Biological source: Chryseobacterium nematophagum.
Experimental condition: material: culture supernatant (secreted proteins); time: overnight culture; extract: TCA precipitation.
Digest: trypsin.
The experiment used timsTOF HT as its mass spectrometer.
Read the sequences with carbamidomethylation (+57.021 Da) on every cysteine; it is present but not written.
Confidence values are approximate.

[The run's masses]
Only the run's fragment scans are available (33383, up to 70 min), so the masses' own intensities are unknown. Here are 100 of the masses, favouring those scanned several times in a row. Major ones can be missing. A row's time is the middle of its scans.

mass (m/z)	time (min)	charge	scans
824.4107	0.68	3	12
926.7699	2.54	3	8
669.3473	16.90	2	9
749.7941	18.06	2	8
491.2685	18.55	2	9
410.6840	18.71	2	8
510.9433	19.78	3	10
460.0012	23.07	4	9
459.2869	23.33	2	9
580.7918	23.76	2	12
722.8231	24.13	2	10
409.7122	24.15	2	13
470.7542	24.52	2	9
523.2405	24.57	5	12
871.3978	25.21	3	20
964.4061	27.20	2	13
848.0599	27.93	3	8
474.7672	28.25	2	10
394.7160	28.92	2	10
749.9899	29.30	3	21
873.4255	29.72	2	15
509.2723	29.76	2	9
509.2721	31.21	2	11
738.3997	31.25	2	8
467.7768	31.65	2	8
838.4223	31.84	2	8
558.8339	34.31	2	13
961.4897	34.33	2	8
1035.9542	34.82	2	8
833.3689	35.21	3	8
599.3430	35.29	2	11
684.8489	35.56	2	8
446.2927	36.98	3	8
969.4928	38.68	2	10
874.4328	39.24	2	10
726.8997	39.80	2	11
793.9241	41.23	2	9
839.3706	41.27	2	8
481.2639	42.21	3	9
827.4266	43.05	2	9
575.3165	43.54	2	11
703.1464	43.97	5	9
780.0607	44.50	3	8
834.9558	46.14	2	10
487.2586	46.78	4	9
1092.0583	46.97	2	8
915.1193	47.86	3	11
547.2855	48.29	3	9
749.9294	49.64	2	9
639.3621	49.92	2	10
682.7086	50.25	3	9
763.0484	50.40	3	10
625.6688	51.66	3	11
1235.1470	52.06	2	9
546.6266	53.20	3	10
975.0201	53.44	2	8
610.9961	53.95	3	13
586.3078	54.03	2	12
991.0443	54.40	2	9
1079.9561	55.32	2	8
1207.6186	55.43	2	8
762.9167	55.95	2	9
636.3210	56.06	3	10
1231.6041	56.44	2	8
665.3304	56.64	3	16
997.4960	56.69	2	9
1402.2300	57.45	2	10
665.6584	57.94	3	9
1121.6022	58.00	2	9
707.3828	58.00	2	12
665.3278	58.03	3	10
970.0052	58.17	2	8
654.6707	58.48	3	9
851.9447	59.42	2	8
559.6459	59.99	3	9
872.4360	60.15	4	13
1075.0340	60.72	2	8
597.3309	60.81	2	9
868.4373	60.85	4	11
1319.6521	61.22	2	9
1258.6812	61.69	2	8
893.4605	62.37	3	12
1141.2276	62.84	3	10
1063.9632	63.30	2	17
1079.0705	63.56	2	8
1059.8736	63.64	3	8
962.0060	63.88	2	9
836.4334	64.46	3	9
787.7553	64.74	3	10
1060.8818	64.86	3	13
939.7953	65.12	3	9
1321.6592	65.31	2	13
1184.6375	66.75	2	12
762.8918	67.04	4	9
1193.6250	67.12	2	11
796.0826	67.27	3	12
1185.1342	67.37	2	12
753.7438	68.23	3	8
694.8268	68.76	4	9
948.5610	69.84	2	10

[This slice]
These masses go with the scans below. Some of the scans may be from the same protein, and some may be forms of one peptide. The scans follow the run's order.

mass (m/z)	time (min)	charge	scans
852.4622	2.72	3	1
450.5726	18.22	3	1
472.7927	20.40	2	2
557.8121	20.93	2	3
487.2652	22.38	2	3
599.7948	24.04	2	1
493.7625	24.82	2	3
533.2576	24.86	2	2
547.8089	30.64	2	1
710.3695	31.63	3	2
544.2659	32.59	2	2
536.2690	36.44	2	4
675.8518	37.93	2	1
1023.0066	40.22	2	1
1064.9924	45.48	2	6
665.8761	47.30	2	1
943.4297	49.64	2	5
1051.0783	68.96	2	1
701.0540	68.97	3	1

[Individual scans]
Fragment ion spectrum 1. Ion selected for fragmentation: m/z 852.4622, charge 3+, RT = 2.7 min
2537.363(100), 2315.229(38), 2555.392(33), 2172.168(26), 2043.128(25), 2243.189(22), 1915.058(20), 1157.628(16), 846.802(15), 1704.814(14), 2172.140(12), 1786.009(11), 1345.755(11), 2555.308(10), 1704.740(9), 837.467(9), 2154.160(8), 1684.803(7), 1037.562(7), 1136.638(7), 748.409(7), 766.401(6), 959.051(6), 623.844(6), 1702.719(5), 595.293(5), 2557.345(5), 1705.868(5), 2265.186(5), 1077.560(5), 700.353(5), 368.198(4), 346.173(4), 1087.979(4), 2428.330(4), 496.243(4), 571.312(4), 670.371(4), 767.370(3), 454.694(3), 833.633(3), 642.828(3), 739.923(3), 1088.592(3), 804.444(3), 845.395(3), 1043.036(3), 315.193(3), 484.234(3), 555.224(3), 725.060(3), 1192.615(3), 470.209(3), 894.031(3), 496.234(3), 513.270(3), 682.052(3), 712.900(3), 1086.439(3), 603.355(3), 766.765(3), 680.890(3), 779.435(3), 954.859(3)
Matched peaks:
m/z 2555.392: p
m/z 2172.168: y19
m/z 2043.128: y18
m/z 2243.189: y20
m/z 1915.058: y17
m/z 1157.628: y21++
m/z 846.802: p-NH3+++
m/z 1786.009: y16
m/z 1345.755: y12
m/z 2154.160: y19-H2O
m/z 748.409: y20+++
m/z 623.844: y11++
m/z 1077.560: y19-H2O++
m/z 496.243: b5-NH3
m/z 1192.615: b11-H2O
m/z 513.270: b5
m/z 603.355: y5
Assignment: QIAAEQELDLVVISDKAEPFIAR
Reliability: 90%

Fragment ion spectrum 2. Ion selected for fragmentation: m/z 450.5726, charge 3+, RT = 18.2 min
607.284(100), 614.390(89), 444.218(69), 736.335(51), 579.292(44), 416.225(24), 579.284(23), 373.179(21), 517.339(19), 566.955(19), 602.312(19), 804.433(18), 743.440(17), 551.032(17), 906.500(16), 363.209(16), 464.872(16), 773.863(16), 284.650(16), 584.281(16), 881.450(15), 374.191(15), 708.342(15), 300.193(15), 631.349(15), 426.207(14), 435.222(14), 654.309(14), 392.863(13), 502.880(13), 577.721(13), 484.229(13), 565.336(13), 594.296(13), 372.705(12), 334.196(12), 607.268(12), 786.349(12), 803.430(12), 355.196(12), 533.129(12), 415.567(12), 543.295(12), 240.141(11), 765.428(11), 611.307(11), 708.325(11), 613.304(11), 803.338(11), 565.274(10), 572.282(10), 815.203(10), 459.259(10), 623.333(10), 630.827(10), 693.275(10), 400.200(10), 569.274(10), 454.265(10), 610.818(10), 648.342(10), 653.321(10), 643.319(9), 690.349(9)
Matched peaks:
m/z 607.284: b5
m/z 614.390: y5
m/z 444.218: b4
m/z 736.335: b6
m/z 579.292: a5
m/z 416.225: a4
m/z 373.179: b3
m/z 517.339: y4
m/z 602.312: b10++
m/z 743.440: y6
m/z 906.500: y7
m/z 363.209: y6-H2O++
m/z 426.207: b4-H2O
Assignment: RDTAYEPIEKK
Reliability: 99%

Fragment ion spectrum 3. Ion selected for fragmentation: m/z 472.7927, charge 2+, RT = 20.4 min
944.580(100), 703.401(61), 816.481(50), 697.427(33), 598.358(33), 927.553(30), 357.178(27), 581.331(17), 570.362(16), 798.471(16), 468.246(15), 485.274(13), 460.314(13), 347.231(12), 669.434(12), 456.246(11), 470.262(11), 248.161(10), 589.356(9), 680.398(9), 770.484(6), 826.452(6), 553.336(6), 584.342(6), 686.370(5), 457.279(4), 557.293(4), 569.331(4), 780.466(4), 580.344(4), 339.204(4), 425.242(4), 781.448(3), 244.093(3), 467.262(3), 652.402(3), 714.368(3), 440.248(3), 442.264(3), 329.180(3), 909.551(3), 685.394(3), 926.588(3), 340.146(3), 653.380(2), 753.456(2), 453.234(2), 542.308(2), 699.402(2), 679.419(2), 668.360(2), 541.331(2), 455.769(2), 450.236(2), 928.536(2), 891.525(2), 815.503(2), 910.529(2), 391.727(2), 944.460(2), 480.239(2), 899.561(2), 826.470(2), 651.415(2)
Matched peaks:
m/z 944.580: p
m/z 703.401: y6
m/z 816.481: y7
m/z 697.427: b6
m/z 598.358: b5
m/z 357.178: internal LNE
m/z 581.331: b5-NH3
m/z 570.362: a5
m/z 798.471: b7
m/z 468.246: b4-NH3
m/z 485.274: b4
m/z 460.314: y4
m/z 347.231: y3
m/z 669.434: a6
m/z 456.246: internal NEIV
m/z 470.262: internal LNEI
m/z 248.161: y2
m/z 589.356: y5
m/z 680.398: b6-NH3
m/z 770.484: a7
m/z 686.370: y6-NH3
m/z 457.279: a4
m/z 780.466: b7-H2O
m/z 580.344: b5-H2O
m/z 339.204: b3-NH3
m/z 781.448: b7-NH3
m/z 244.093: internal NE
m/z 467.262: b4-H2O
m/z 685.394: y6-H2O
m/z 679.419: b6-H2O
Assignment: KLNEIVTK
Reliability: 99%

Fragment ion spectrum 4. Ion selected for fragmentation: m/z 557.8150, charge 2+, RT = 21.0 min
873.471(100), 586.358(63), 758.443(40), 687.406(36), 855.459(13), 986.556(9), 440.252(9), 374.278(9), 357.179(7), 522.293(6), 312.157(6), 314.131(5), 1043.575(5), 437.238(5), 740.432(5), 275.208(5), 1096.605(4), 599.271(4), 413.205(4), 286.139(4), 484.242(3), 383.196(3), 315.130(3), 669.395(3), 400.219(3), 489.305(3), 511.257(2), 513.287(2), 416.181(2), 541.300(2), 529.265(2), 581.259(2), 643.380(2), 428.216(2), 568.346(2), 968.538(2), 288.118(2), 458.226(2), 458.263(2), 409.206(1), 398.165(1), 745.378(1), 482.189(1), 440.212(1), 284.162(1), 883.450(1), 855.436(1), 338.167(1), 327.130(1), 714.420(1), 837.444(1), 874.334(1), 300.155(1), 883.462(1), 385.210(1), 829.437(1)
Matched peaks:
m/z 873.471: y8
m/z 586.358: y5
m/z 758.443: y7
m/z 687.406: y6
m/z 855.459: y8-H2O
m/z 986.556: y9
m/z 440.252: internal PDVK
m/z 374.278: y3
m/z 357.179: b4
m/z 522.293: y10++
m/z 312.157: internal PDV
m/z 1043.575: y10
m/z 437.238: y8++
m/z 740.432: y7-H2O
m/z 275.208: y2
m/z 413.205: internal TPDV
m/z 286.139: internal GID
m/z 669.395: y6-H2O
m/z 400.219: a5
m/z 489.305: y4
m/z 511.257: b6-H2O
m/z 513.287: y10-H2O++
m/z 529.265: b6
m/z 428.216: b5
m/z 568.346: y5-H2O
m/z 968.538: y9-H2O
m/z 288.118: internal DAT
m/z 300.155: internal IDA
Assignment: AGIDATPDVKK
Reliability: 99%

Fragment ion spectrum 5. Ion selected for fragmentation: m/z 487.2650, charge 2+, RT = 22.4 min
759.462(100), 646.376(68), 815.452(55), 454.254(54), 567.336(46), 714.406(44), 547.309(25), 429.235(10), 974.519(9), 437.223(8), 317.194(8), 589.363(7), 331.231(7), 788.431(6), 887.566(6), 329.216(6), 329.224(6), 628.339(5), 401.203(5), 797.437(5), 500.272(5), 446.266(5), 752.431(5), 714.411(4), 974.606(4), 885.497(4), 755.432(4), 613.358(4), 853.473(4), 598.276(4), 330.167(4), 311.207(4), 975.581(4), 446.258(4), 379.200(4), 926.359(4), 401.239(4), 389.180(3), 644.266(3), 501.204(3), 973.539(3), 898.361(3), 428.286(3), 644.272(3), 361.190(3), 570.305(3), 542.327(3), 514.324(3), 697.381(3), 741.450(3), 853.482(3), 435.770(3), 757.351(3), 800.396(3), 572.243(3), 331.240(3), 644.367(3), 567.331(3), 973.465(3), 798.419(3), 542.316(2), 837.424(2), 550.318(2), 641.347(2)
Matched peaks:
m/z 815.452: y7
m/z 454.254: y4
m/z 567.336: y5
m/z 714.406: y6
m/z 437.223: y4-NH3
m/z 317.194: y3
m/z 797.437: y7-H2O
m/z 389.180: b4-H2O
m/z 697.381: y6-NH3
Assignment: SATFLHAAR
Reliability: 99%

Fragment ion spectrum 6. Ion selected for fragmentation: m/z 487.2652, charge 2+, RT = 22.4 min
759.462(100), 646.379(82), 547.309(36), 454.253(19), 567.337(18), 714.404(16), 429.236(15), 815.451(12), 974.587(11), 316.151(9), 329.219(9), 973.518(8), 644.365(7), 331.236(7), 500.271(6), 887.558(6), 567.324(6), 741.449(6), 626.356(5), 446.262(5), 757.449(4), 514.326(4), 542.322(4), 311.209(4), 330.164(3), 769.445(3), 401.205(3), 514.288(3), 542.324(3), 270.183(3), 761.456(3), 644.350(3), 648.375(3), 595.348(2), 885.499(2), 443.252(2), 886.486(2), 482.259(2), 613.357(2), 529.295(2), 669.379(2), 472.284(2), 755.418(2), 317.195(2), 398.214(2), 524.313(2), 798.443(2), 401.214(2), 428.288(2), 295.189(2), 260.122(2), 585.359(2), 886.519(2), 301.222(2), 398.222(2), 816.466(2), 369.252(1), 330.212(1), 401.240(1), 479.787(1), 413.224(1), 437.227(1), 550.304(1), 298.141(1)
Same precursor as scan 5 and at about the same time. The peaks in common include scan 5's y3, y4, y5, y6 and y7.
Matched peaks:
m/z 454.253: y4
m/z 567.337: y5
m/z 714.404: y6
m/z 815.451: y7
m/z 973.518: p
m/z 886.486: y8
m/z 317.195: y3
m/z 260.122: b3
m/z 437.227: y4-NH3
m/z 550.304: y5-NH3
Assignment: SATFLHAAR
Reliability: 99%

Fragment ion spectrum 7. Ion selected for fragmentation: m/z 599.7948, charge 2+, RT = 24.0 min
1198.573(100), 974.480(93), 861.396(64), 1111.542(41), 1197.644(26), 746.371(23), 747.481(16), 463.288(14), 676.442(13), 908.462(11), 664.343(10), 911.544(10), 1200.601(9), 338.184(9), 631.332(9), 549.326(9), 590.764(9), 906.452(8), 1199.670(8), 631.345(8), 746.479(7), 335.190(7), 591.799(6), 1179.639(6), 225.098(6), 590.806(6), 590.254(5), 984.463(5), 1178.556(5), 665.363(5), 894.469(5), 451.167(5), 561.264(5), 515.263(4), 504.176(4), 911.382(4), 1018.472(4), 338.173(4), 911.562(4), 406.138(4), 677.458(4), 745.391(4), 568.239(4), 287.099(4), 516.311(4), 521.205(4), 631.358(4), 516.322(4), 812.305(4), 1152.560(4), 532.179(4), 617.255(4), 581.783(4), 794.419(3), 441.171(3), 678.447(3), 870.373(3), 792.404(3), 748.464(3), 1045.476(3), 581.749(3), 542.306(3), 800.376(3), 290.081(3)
Matched peaks:
m/z 1198.573: p
m/z 974.480: y8
m/z 861.396: y7
m/z 1111.542: y9
m/z 746.371: y6
m/z 338.184: b3
m/z 631.345: y5
m/z 225.098: b2
m/z 911.382: b8
m/z 568.239: b5
m/z 516.311: y4
m/z 812.305: b7
Assignment: SHIDDDEVLR
Reliability: 99%

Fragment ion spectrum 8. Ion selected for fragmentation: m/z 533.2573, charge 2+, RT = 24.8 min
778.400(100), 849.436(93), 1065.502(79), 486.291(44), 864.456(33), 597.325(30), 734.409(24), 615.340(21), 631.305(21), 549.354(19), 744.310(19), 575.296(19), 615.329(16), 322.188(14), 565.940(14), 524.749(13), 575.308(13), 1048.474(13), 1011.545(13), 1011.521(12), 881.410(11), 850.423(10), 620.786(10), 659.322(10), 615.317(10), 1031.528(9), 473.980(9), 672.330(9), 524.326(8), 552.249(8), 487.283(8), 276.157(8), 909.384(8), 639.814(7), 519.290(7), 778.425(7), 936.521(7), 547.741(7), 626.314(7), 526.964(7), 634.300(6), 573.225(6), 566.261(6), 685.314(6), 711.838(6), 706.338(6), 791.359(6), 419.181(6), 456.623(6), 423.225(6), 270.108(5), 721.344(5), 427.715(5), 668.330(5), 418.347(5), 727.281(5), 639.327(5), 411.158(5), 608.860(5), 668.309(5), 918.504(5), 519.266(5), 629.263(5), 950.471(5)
Matched peaks:
m/z 778.400: y6
m/z 849.436: y7
m/z 486.291: y4
m/z 597.325: y5-H2O
m/z 615.340: y5
m/z 524.749: p-NH3++
m/z 276.157: y2
m/z 270.108: b3-H2O
m/z 950.471: y8
Assignment: DTAYEPIEK
Reliability: 99%

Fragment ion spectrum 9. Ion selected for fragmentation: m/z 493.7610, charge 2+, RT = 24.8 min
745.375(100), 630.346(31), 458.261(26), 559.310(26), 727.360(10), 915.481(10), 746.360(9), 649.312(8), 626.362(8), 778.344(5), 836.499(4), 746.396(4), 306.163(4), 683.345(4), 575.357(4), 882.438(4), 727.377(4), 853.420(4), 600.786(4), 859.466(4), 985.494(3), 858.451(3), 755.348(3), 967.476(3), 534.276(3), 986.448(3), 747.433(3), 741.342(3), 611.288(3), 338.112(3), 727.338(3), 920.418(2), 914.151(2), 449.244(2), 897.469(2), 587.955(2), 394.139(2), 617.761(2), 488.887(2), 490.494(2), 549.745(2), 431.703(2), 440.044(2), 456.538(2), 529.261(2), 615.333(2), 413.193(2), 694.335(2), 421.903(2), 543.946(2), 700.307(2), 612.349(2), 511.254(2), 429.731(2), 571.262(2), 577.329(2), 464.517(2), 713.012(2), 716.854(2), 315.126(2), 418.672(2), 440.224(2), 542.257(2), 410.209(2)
Against scan 4, this peptide measures about 128.11 Da lighter. Recurring here: that scan's b6. Moved by the same mass: scan 4's y5 to 458.261 (y4 here), y6 to 559.310 (y5 here), y7 to 630.346 (y6 here), y8 to 745.375 (y7 here), y9 to 858.451 (y8 here).
Matched peaks:
m/z 745.375: y7
m/z 630.346: y6
m/z 458.261: y4
m/z 559.310: y5
m/z 727.360: y7-H2O
m/z 915.481: y9
m/z 858.451: y8
m/z 741.342: b8
m/z 897.469: y9-H2O
m/z 529.261: b6
m/z 511.254: b6-H2O
m/z 429.731: y8++
Assignment: AGIDATPDVK
Reliability: 99%

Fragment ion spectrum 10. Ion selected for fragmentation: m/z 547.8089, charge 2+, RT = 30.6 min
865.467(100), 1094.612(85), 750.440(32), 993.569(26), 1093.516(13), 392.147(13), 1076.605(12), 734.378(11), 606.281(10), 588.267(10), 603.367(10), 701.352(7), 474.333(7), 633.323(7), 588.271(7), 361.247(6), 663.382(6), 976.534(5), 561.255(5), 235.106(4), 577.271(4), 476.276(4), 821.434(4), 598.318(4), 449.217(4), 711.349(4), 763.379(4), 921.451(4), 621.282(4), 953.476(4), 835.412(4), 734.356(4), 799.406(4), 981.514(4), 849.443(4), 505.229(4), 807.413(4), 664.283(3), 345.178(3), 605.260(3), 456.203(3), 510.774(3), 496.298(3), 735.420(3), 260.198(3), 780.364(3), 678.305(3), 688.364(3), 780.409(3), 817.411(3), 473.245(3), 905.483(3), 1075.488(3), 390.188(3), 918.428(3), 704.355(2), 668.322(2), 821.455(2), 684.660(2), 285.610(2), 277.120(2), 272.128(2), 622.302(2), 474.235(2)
Matched peaks:
m/z 865.467: y7
m/z 1094.612: p
m/z 750.440: y6
m/z 993.569: y8
m/z 392.147: internal DFE
m/z 734.378: b6
m/z 603.367: y5
m/z 474.333: y4
m/z 361.247: y3
m/z 976.534: y8-NH3
m/z 621.282: b5
m/z 835.412: b7
m/z 505.229: internal DFEI
m/z 345.178: b3
m/z 260.198: y2
m/z 817.411: b7-H2O
m/z 277.120: internal FE
m/z 474.235: b4-H2O
Assignment: TKDFEITIK
Reliability: 99%

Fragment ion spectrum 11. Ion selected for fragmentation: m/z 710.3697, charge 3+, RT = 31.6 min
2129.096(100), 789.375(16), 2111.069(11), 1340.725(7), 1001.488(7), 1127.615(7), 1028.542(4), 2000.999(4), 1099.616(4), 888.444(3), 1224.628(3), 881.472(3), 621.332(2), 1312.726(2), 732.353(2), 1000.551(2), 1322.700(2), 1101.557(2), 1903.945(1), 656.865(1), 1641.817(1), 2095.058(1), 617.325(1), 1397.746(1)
Matched peaks:
m/z 2129.096: p
m/z 789.375: y8
m/z 1340.725: b12
m/z 1127.615: b10
m/z 1028.542: b9
m/z 2000.999: y19
m/z 1099.616: a10
m/z 888.444: y9
m/z 1224.628: b11-NH3
m/z 881.472: b8
m/z 621.332: b11++
m/z 1312.726: a12
m/z 732.353: y7
m/z 1000.551: a9
m/z 1101.557: y11
m/z 1903.945: y18
m/z 1641.817: b15
m/z 617.325: y6
m/z 1397.746: b13
Assignment: KPSPDKEVFVNVGDEVANGK
Reliability: 99%

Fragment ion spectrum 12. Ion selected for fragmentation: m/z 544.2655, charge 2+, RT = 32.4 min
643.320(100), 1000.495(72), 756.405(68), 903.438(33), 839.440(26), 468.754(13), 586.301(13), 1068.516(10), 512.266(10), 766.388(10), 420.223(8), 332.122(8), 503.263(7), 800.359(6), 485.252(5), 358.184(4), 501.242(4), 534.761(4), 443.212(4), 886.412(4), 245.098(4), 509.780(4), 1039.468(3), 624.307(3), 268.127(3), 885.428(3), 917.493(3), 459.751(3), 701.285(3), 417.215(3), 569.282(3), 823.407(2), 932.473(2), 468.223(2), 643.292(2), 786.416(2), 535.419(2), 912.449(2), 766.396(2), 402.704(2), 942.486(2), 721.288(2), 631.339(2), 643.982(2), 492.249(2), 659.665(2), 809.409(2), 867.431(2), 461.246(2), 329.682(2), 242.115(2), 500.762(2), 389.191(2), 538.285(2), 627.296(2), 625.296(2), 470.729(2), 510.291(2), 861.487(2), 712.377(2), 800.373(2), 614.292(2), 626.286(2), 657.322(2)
Matched peaks:
m/z 643.320: y5
m/z 1000.495: y8
m/z 756.405: y6
m/z 903.438: y7
m/z 839.440: y7-CH4SO
m/z 586.301: y4
m/z 512.266: p-CH4SO++
m/z 485.252: y3
m/z 443.212: y7-H2O++
m/z 886.412: y7-NH3
m/z 268.127: b3-CH4SO
m/z 885.428: y7-H2O
m/z 468.223: y3-NH3
m/z 626.286: y5-NH3
Assignment: SPM[Oxidation]IGTFYR
Reliability: 99%

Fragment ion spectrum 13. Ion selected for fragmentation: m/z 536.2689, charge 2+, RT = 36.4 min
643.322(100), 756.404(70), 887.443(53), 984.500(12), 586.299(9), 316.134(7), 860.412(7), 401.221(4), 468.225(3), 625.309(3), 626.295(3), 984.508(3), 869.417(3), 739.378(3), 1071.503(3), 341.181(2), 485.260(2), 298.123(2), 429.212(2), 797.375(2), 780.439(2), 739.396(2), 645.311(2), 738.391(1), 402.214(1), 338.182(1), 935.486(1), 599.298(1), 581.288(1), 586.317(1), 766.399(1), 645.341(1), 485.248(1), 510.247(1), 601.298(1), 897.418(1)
Relative to scan 12, the neutral mass is about 15.99 Da lighter. Recurring here: that scan's y3, y4, y5 and y6. Moved by the same mass: that scan's y7 to 887.443, y8 to 984.500.
Matched peaks:
m/z 643.322: y5
m/z 756.404: y6
m/z 887.443: y7
m/z 984.500: y8
m/z 586.299: y4
m/z 316.134: b3
m/z 401.221: a4
m/z 468.225: b5-H2O
m/z 625.309: y5-H2O
m/z 626.295: y5-NH3
m/z 869.417: a8
m/z 739.378: y6-NH3
m/z 298.123: b3-H2O
m/z 429.212: b4
m/z 738.391: y6-H2O
m/z 338.182: y2
m/z 485.248: y3
m/z 897.418: b8
Assignment: SPMIGTFYR
Reliability: 99%

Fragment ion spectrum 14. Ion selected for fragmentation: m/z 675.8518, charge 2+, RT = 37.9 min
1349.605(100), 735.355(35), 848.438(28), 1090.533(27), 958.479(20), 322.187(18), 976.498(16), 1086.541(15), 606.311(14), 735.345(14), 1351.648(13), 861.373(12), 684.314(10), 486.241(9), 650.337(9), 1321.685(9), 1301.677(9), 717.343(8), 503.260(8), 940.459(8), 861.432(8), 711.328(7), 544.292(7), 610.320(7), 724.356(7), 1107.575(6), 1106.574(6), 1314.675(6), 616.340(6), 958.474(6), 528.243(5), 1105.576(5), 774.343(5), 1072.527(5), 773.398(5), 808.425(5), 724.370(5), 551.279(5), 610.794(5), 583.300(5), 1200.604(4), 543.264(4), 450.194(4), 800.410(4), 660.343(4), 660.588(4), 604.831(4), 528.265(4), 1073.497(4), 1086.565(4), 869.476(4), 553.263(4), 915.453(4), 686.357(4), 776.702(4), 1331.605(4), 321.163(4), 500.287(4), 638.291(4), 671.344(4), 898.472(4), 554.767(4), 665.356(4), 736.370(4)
Matched peaks:
m/z 735.355: y7
m/z 848.438: y8
m/z 1090.533: y10
m/z 958.479: y9-H2O
m/z 976.498: y9
m/z 606.311: y6
m/z 486.241: b4-NH3
m/z 717.343: y7-H2O
m/z 503.260: b4
m/z 616.340: b5
m/z 1072.527: y10-H2O
m/z 610.794: y11-NH3++
Assignment: LFNQIESEVSGK
Reliability: 90%

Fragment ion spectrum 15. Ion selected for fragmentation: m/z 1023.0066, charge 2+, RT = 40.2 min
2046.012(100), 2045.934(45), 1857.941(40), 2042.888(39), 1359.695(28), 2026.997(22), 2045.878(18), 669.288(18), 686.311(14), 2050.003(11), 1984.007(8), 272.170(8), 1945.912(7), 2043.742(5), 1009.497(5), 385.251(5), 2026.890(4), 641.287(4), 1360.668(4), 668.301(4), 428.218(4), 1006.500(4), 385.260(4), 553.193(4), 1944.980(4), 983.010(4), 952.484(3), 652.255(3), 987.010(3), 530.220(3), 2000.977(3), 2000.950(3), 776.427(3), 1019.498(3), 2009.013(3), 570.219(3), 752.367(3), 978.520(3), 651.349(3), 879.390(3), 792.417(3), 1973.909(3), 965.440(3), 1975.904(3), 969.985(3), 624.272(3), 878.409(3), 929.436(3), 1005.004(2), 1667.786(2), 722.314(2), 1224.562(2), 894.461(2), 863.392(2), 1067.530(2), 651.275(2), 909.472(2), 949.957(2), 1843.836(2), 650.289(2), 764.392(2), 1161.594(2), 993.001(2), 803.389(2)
Matched peaks: nothing assigned
Assignment: none found

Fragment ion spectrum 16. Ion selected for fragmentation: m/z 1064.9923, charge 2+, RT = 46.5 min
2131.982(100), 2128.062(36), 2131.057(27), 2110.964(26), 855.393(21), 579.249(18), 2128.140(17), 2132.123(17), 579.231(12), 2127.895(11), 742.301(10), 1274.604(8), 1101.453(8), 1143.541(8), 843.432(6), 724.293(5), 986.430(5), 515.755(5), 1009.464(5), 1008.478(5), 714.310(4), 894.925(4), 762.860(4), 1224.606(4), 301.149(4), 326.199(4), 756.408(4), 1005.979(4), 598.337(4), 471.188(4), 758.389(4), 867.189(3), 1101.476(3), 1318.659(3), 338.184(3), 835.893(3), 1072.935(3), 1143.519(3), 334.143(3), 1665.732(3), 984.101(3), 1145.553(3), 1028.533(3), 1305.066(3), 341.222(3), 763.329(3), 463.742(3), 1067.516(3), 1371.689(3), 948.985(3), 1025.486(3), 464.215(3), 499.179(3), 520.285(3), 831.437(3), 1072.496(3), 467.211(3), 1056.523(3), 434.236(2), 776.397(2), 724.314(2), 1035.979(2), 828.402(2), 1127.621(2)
Matched peaks:
m/z 855.393: b7
m/z 579.249: b5
m/z 742.301: b6
m/z 1274.604: y11
m/z 1101.453: b9
m/z 1143.541: y10
m/z 843.432: y7
m/z 724.293: b6-H2O
m/z 986.430: b8
m/z 714.310: a6
m/z 301.149: b3
m/z 756.408: y6
m/z 598.337: y4
m/z 338.184: y2
m/z 1665.732: y14
m/z 1028.533: y9
m/z 464.215: b4
m/z 434.236: y3-NH3
Assignment: DKGYDYIMDANSSAFIYR
Reliability: 99%

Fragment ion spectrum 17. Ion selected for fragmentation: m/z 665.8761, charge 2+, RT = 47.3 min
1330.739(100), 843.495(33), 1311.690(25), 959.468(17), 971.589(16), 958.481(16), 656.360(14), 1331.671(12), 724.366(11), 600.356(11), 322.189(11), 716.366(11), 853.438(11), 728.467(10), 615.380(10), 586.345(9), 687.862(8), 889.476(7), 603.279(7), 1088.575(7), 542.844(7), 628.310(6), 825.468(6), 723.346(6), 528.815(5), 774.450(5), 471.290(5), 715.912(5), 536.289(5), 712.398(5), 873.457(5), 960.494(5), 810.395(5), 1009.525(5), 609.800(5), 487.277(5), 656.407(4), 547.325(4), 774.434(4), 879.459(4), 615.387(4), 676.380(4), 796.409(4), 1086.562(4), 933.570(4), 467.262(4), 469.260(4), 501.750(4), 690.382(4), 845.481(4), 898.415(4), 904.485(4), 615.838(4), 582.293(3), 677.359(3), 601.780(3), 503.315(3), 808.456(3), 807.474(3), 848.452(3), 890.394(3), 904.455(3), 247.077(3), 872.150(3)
Matched peaks:
m/z 1330.739: p
m/z 843.495: y7
m/z 971.589: y8
m/z 958.481: b8
m/z 600.356: y10++
m/z 716.366: b6
m/z 728.467: y6
m/z 615.380: y5
m/z 603.279: b5
m/z 542.844: y9++
m/z 825.468: y7-H2O
m/z 536.289: b9++
m/z 247.077: b2
Assignment: MDIKDIQNLIK
Reliability: 99%

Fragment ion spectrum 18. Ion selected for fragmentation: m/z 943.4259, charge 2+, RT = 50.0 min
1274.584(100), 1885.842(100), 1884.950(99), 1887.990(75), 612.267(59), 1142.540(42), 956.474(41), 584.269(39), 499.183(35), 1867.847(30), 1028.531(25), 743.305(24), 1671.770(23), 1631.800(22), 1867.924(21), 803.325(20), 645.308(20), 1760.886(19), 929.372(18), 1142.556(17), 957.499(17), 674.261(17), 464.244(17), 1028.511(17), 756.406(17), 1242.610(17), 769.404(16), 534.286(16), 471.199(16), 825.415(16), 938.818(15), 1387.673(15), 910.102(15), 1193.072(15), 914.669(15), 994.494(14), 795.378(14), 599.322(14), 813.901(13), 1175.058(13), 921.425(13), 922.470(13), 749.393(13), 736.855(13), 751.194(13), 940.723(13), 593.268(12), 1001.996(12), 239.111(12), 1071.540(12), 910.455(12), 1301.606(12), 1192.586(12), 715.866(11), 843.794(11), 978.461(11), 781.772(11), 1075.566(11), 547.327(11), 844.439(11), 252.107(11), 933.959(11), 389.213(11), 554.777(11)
Compared with scan 16, the neutral mass is about 243.13 Da lighter. The peaks in common include that scan's y6, y9 and y11. Shifted by that mass: that scan's b7 to 612.267 (b5 here), b8 to 743.305 (b6 here).
Matched peaks:
m/z 1274.584: y11
m/z 1885.842: p
m/z 612.267: b5
m/z 584.269: a5
m/z 499.183: b4
m/z 743.305: b6
m/z 929.372: b8
m/z 1028.511: y9
m/z 756.406: y6
m/z 1387.673: y12
Assignment: GYDYIMDANSSAFIYR
Reliability: 90%

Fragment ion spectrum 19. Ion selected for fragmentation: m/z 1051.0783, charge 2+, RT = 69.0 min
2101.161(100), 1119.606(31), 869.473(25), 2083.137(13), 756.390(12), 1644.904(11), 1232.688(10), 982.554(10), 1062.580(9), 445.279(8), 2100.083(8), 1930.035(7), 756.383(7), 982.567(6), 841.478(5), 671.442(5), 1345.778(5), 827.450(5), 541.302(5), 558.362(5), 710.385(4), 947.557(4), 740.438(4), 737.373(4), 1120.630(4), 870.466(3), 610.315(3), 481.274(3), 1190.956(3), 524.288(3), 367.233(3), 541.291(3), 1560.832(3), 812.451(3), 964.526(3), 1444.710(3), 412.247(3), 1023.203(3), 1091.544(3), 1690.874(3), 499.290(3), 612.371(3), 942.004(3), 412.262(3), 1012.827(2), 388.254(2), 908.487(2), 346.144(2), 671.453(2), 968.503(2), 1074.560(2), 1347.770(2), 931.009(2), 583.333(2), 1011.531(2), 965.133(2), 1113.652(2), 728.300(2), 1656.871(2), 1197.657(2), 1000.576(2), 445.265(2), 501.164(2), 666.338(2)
Matched peaks:
m/z 2101.161: p
m/z 1119.606: y10
m/z 869.473: b9
m/z 756.390: b8
m/z 1232.688: y11
m/z 982.554: b10
m/z 1062.580: y9
m/z 445.279: y4
m/z 841.478: a9
m/z 671.442: y6
m/z 1345.778: y12
m/z 541.302: b6
m/z 558.362: y5
m/z 947.557: y8
m/z 610.315: b7-H2O
m/z 1560.832: y14
m/z 412.262: b5
m/z 388.254: y3
m/z 1656.871: b16
Assignment: VAAGLESQIIGDFEIIGQIK
Reliability: 99%

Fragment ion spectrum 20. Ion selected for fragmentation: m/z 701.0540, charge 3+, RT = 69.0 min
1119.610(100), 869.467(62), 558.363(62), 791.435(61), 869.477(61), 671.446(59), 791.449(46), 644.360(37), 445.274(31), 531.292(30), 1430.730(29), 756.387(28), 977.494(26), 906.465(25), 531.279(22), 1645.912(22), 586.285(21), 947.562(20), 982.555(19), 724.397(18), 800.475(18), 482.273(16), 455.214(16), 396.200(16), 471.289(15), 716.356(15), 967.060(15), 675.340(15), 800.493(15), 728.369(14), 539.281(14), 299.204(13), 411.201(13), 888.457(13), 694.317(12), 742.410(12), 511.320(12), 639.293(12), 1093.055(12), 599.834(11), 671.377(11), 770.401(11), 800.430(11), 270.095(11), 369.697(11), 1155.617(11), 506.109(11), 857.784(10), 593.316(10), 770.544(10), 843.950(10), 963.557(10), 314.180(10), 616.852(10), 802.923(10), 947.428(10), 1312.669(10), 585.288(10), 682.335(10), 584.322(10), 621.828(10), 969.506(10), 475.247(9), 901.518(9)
The same neutral mass as scan 19, in a different charge state and at about the same time. The peaks in common include that scan's b8, b9, b10, y4, y5, y6, y8 and y10.
Matched peaks:
m/z 1119.610: y10
m/z 558.363: y5
m/z 869.477: b9
m/z 671.446: y6
m/z 644.360: y18+++
m/z 445.274: y4
m/z 1430.730: b14
m/z 756.387: b8
m/z 947.562: y8
m/z 982.555: b10
m/z 800.493: y7
m/z 616.852: y11++
Assignment: VAAGLESQIIGDFEIIGQIK
Reliability: 90%

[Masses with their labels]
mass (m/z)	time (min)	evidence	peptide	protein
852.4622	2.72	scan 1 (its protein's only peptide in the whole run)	QIAAEQELDLVVISDKAEPFIAR	infC (rests on one peptide)
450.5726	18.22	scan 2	RDTAYEPIEKK	OmpH family outer membrane protein (A0A3M7LE65)
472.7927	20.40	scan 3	KLNEIVTK	OmpH family outer membrane protein (A0A3M7LE65)
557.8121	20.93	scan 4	AGIDATPDVKK	OmpH family outer membrane protein (A0A3M7LE65)
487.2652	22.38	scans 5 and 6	SATFLHAAR	Corrinoid adenosyltransferase (A0A3M7TEJ1)
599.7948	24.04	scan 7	SHIDDDEVLR	Corrinoid adenosyltransferase (A0A3M7TEJ1)
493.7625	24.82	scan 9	AGIDATPDVK	OmpH family outer membrane protein (A0A3M7LE65)
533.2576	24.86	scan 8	DTAYEPIEK	OmpH family outer membrane protein (A0A3M7LE65)
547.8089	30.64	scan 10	TKDFEITIK	accB
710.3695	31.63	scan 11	KPSPDKEVFVNVGDEVANGK	accB
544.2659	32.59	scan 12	SPM[Oxidation]IGTFYR	accB
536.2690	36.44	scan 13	SPMIGTFYR	accB
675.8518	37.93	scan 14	LFNQIESEVSGK	accB
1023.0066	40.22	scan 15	unlabelled	-
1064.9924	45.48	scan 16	DKGYDYIMDANSSAFIYR	OmpH family outer membrane protein (A0A3M7LE65)
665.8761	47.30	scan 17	MDIKDIQNLIK	accB
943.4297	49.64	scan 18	GYDYIMDANSSAFIYR	OmpH family outer membrane protein (A0A3M7LE65)
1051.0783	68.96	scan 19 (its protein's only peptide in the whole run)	VAAGLESQIIGDFEIIGQIK	hemA (rests on one peptide)
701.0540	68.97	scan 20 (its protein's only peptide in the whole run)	VAAGLESQIIGDFEIIGQIK	hemA (rests on one peptide)

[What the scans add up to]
- Scans 2, 3, 4, 8, 9, 16 and 18: 7 peptides of OmpH family outer membrane protein (D1631_04805, A0A3M7LE65). These scans cover residues 113-130 and 134-162 of its 166 residues.
- Scans 5, 6 and 7: 2 peptides of Corrinoid adenosyltransferase (D1631_07140, A0A3M7TEJ1). These scans cover residues 46-55 and 124-132 of its 189 residues.
- Scans 10, 11, 12, 13, 14 and 17: 5 peptides of Biotin carboxyl carrier protein of acetyl-CoA carboxylase (accB, A0A3M7L821). These scans cover residues 1-11, 25-33, 88-116 and 126-137 of its 161 residues.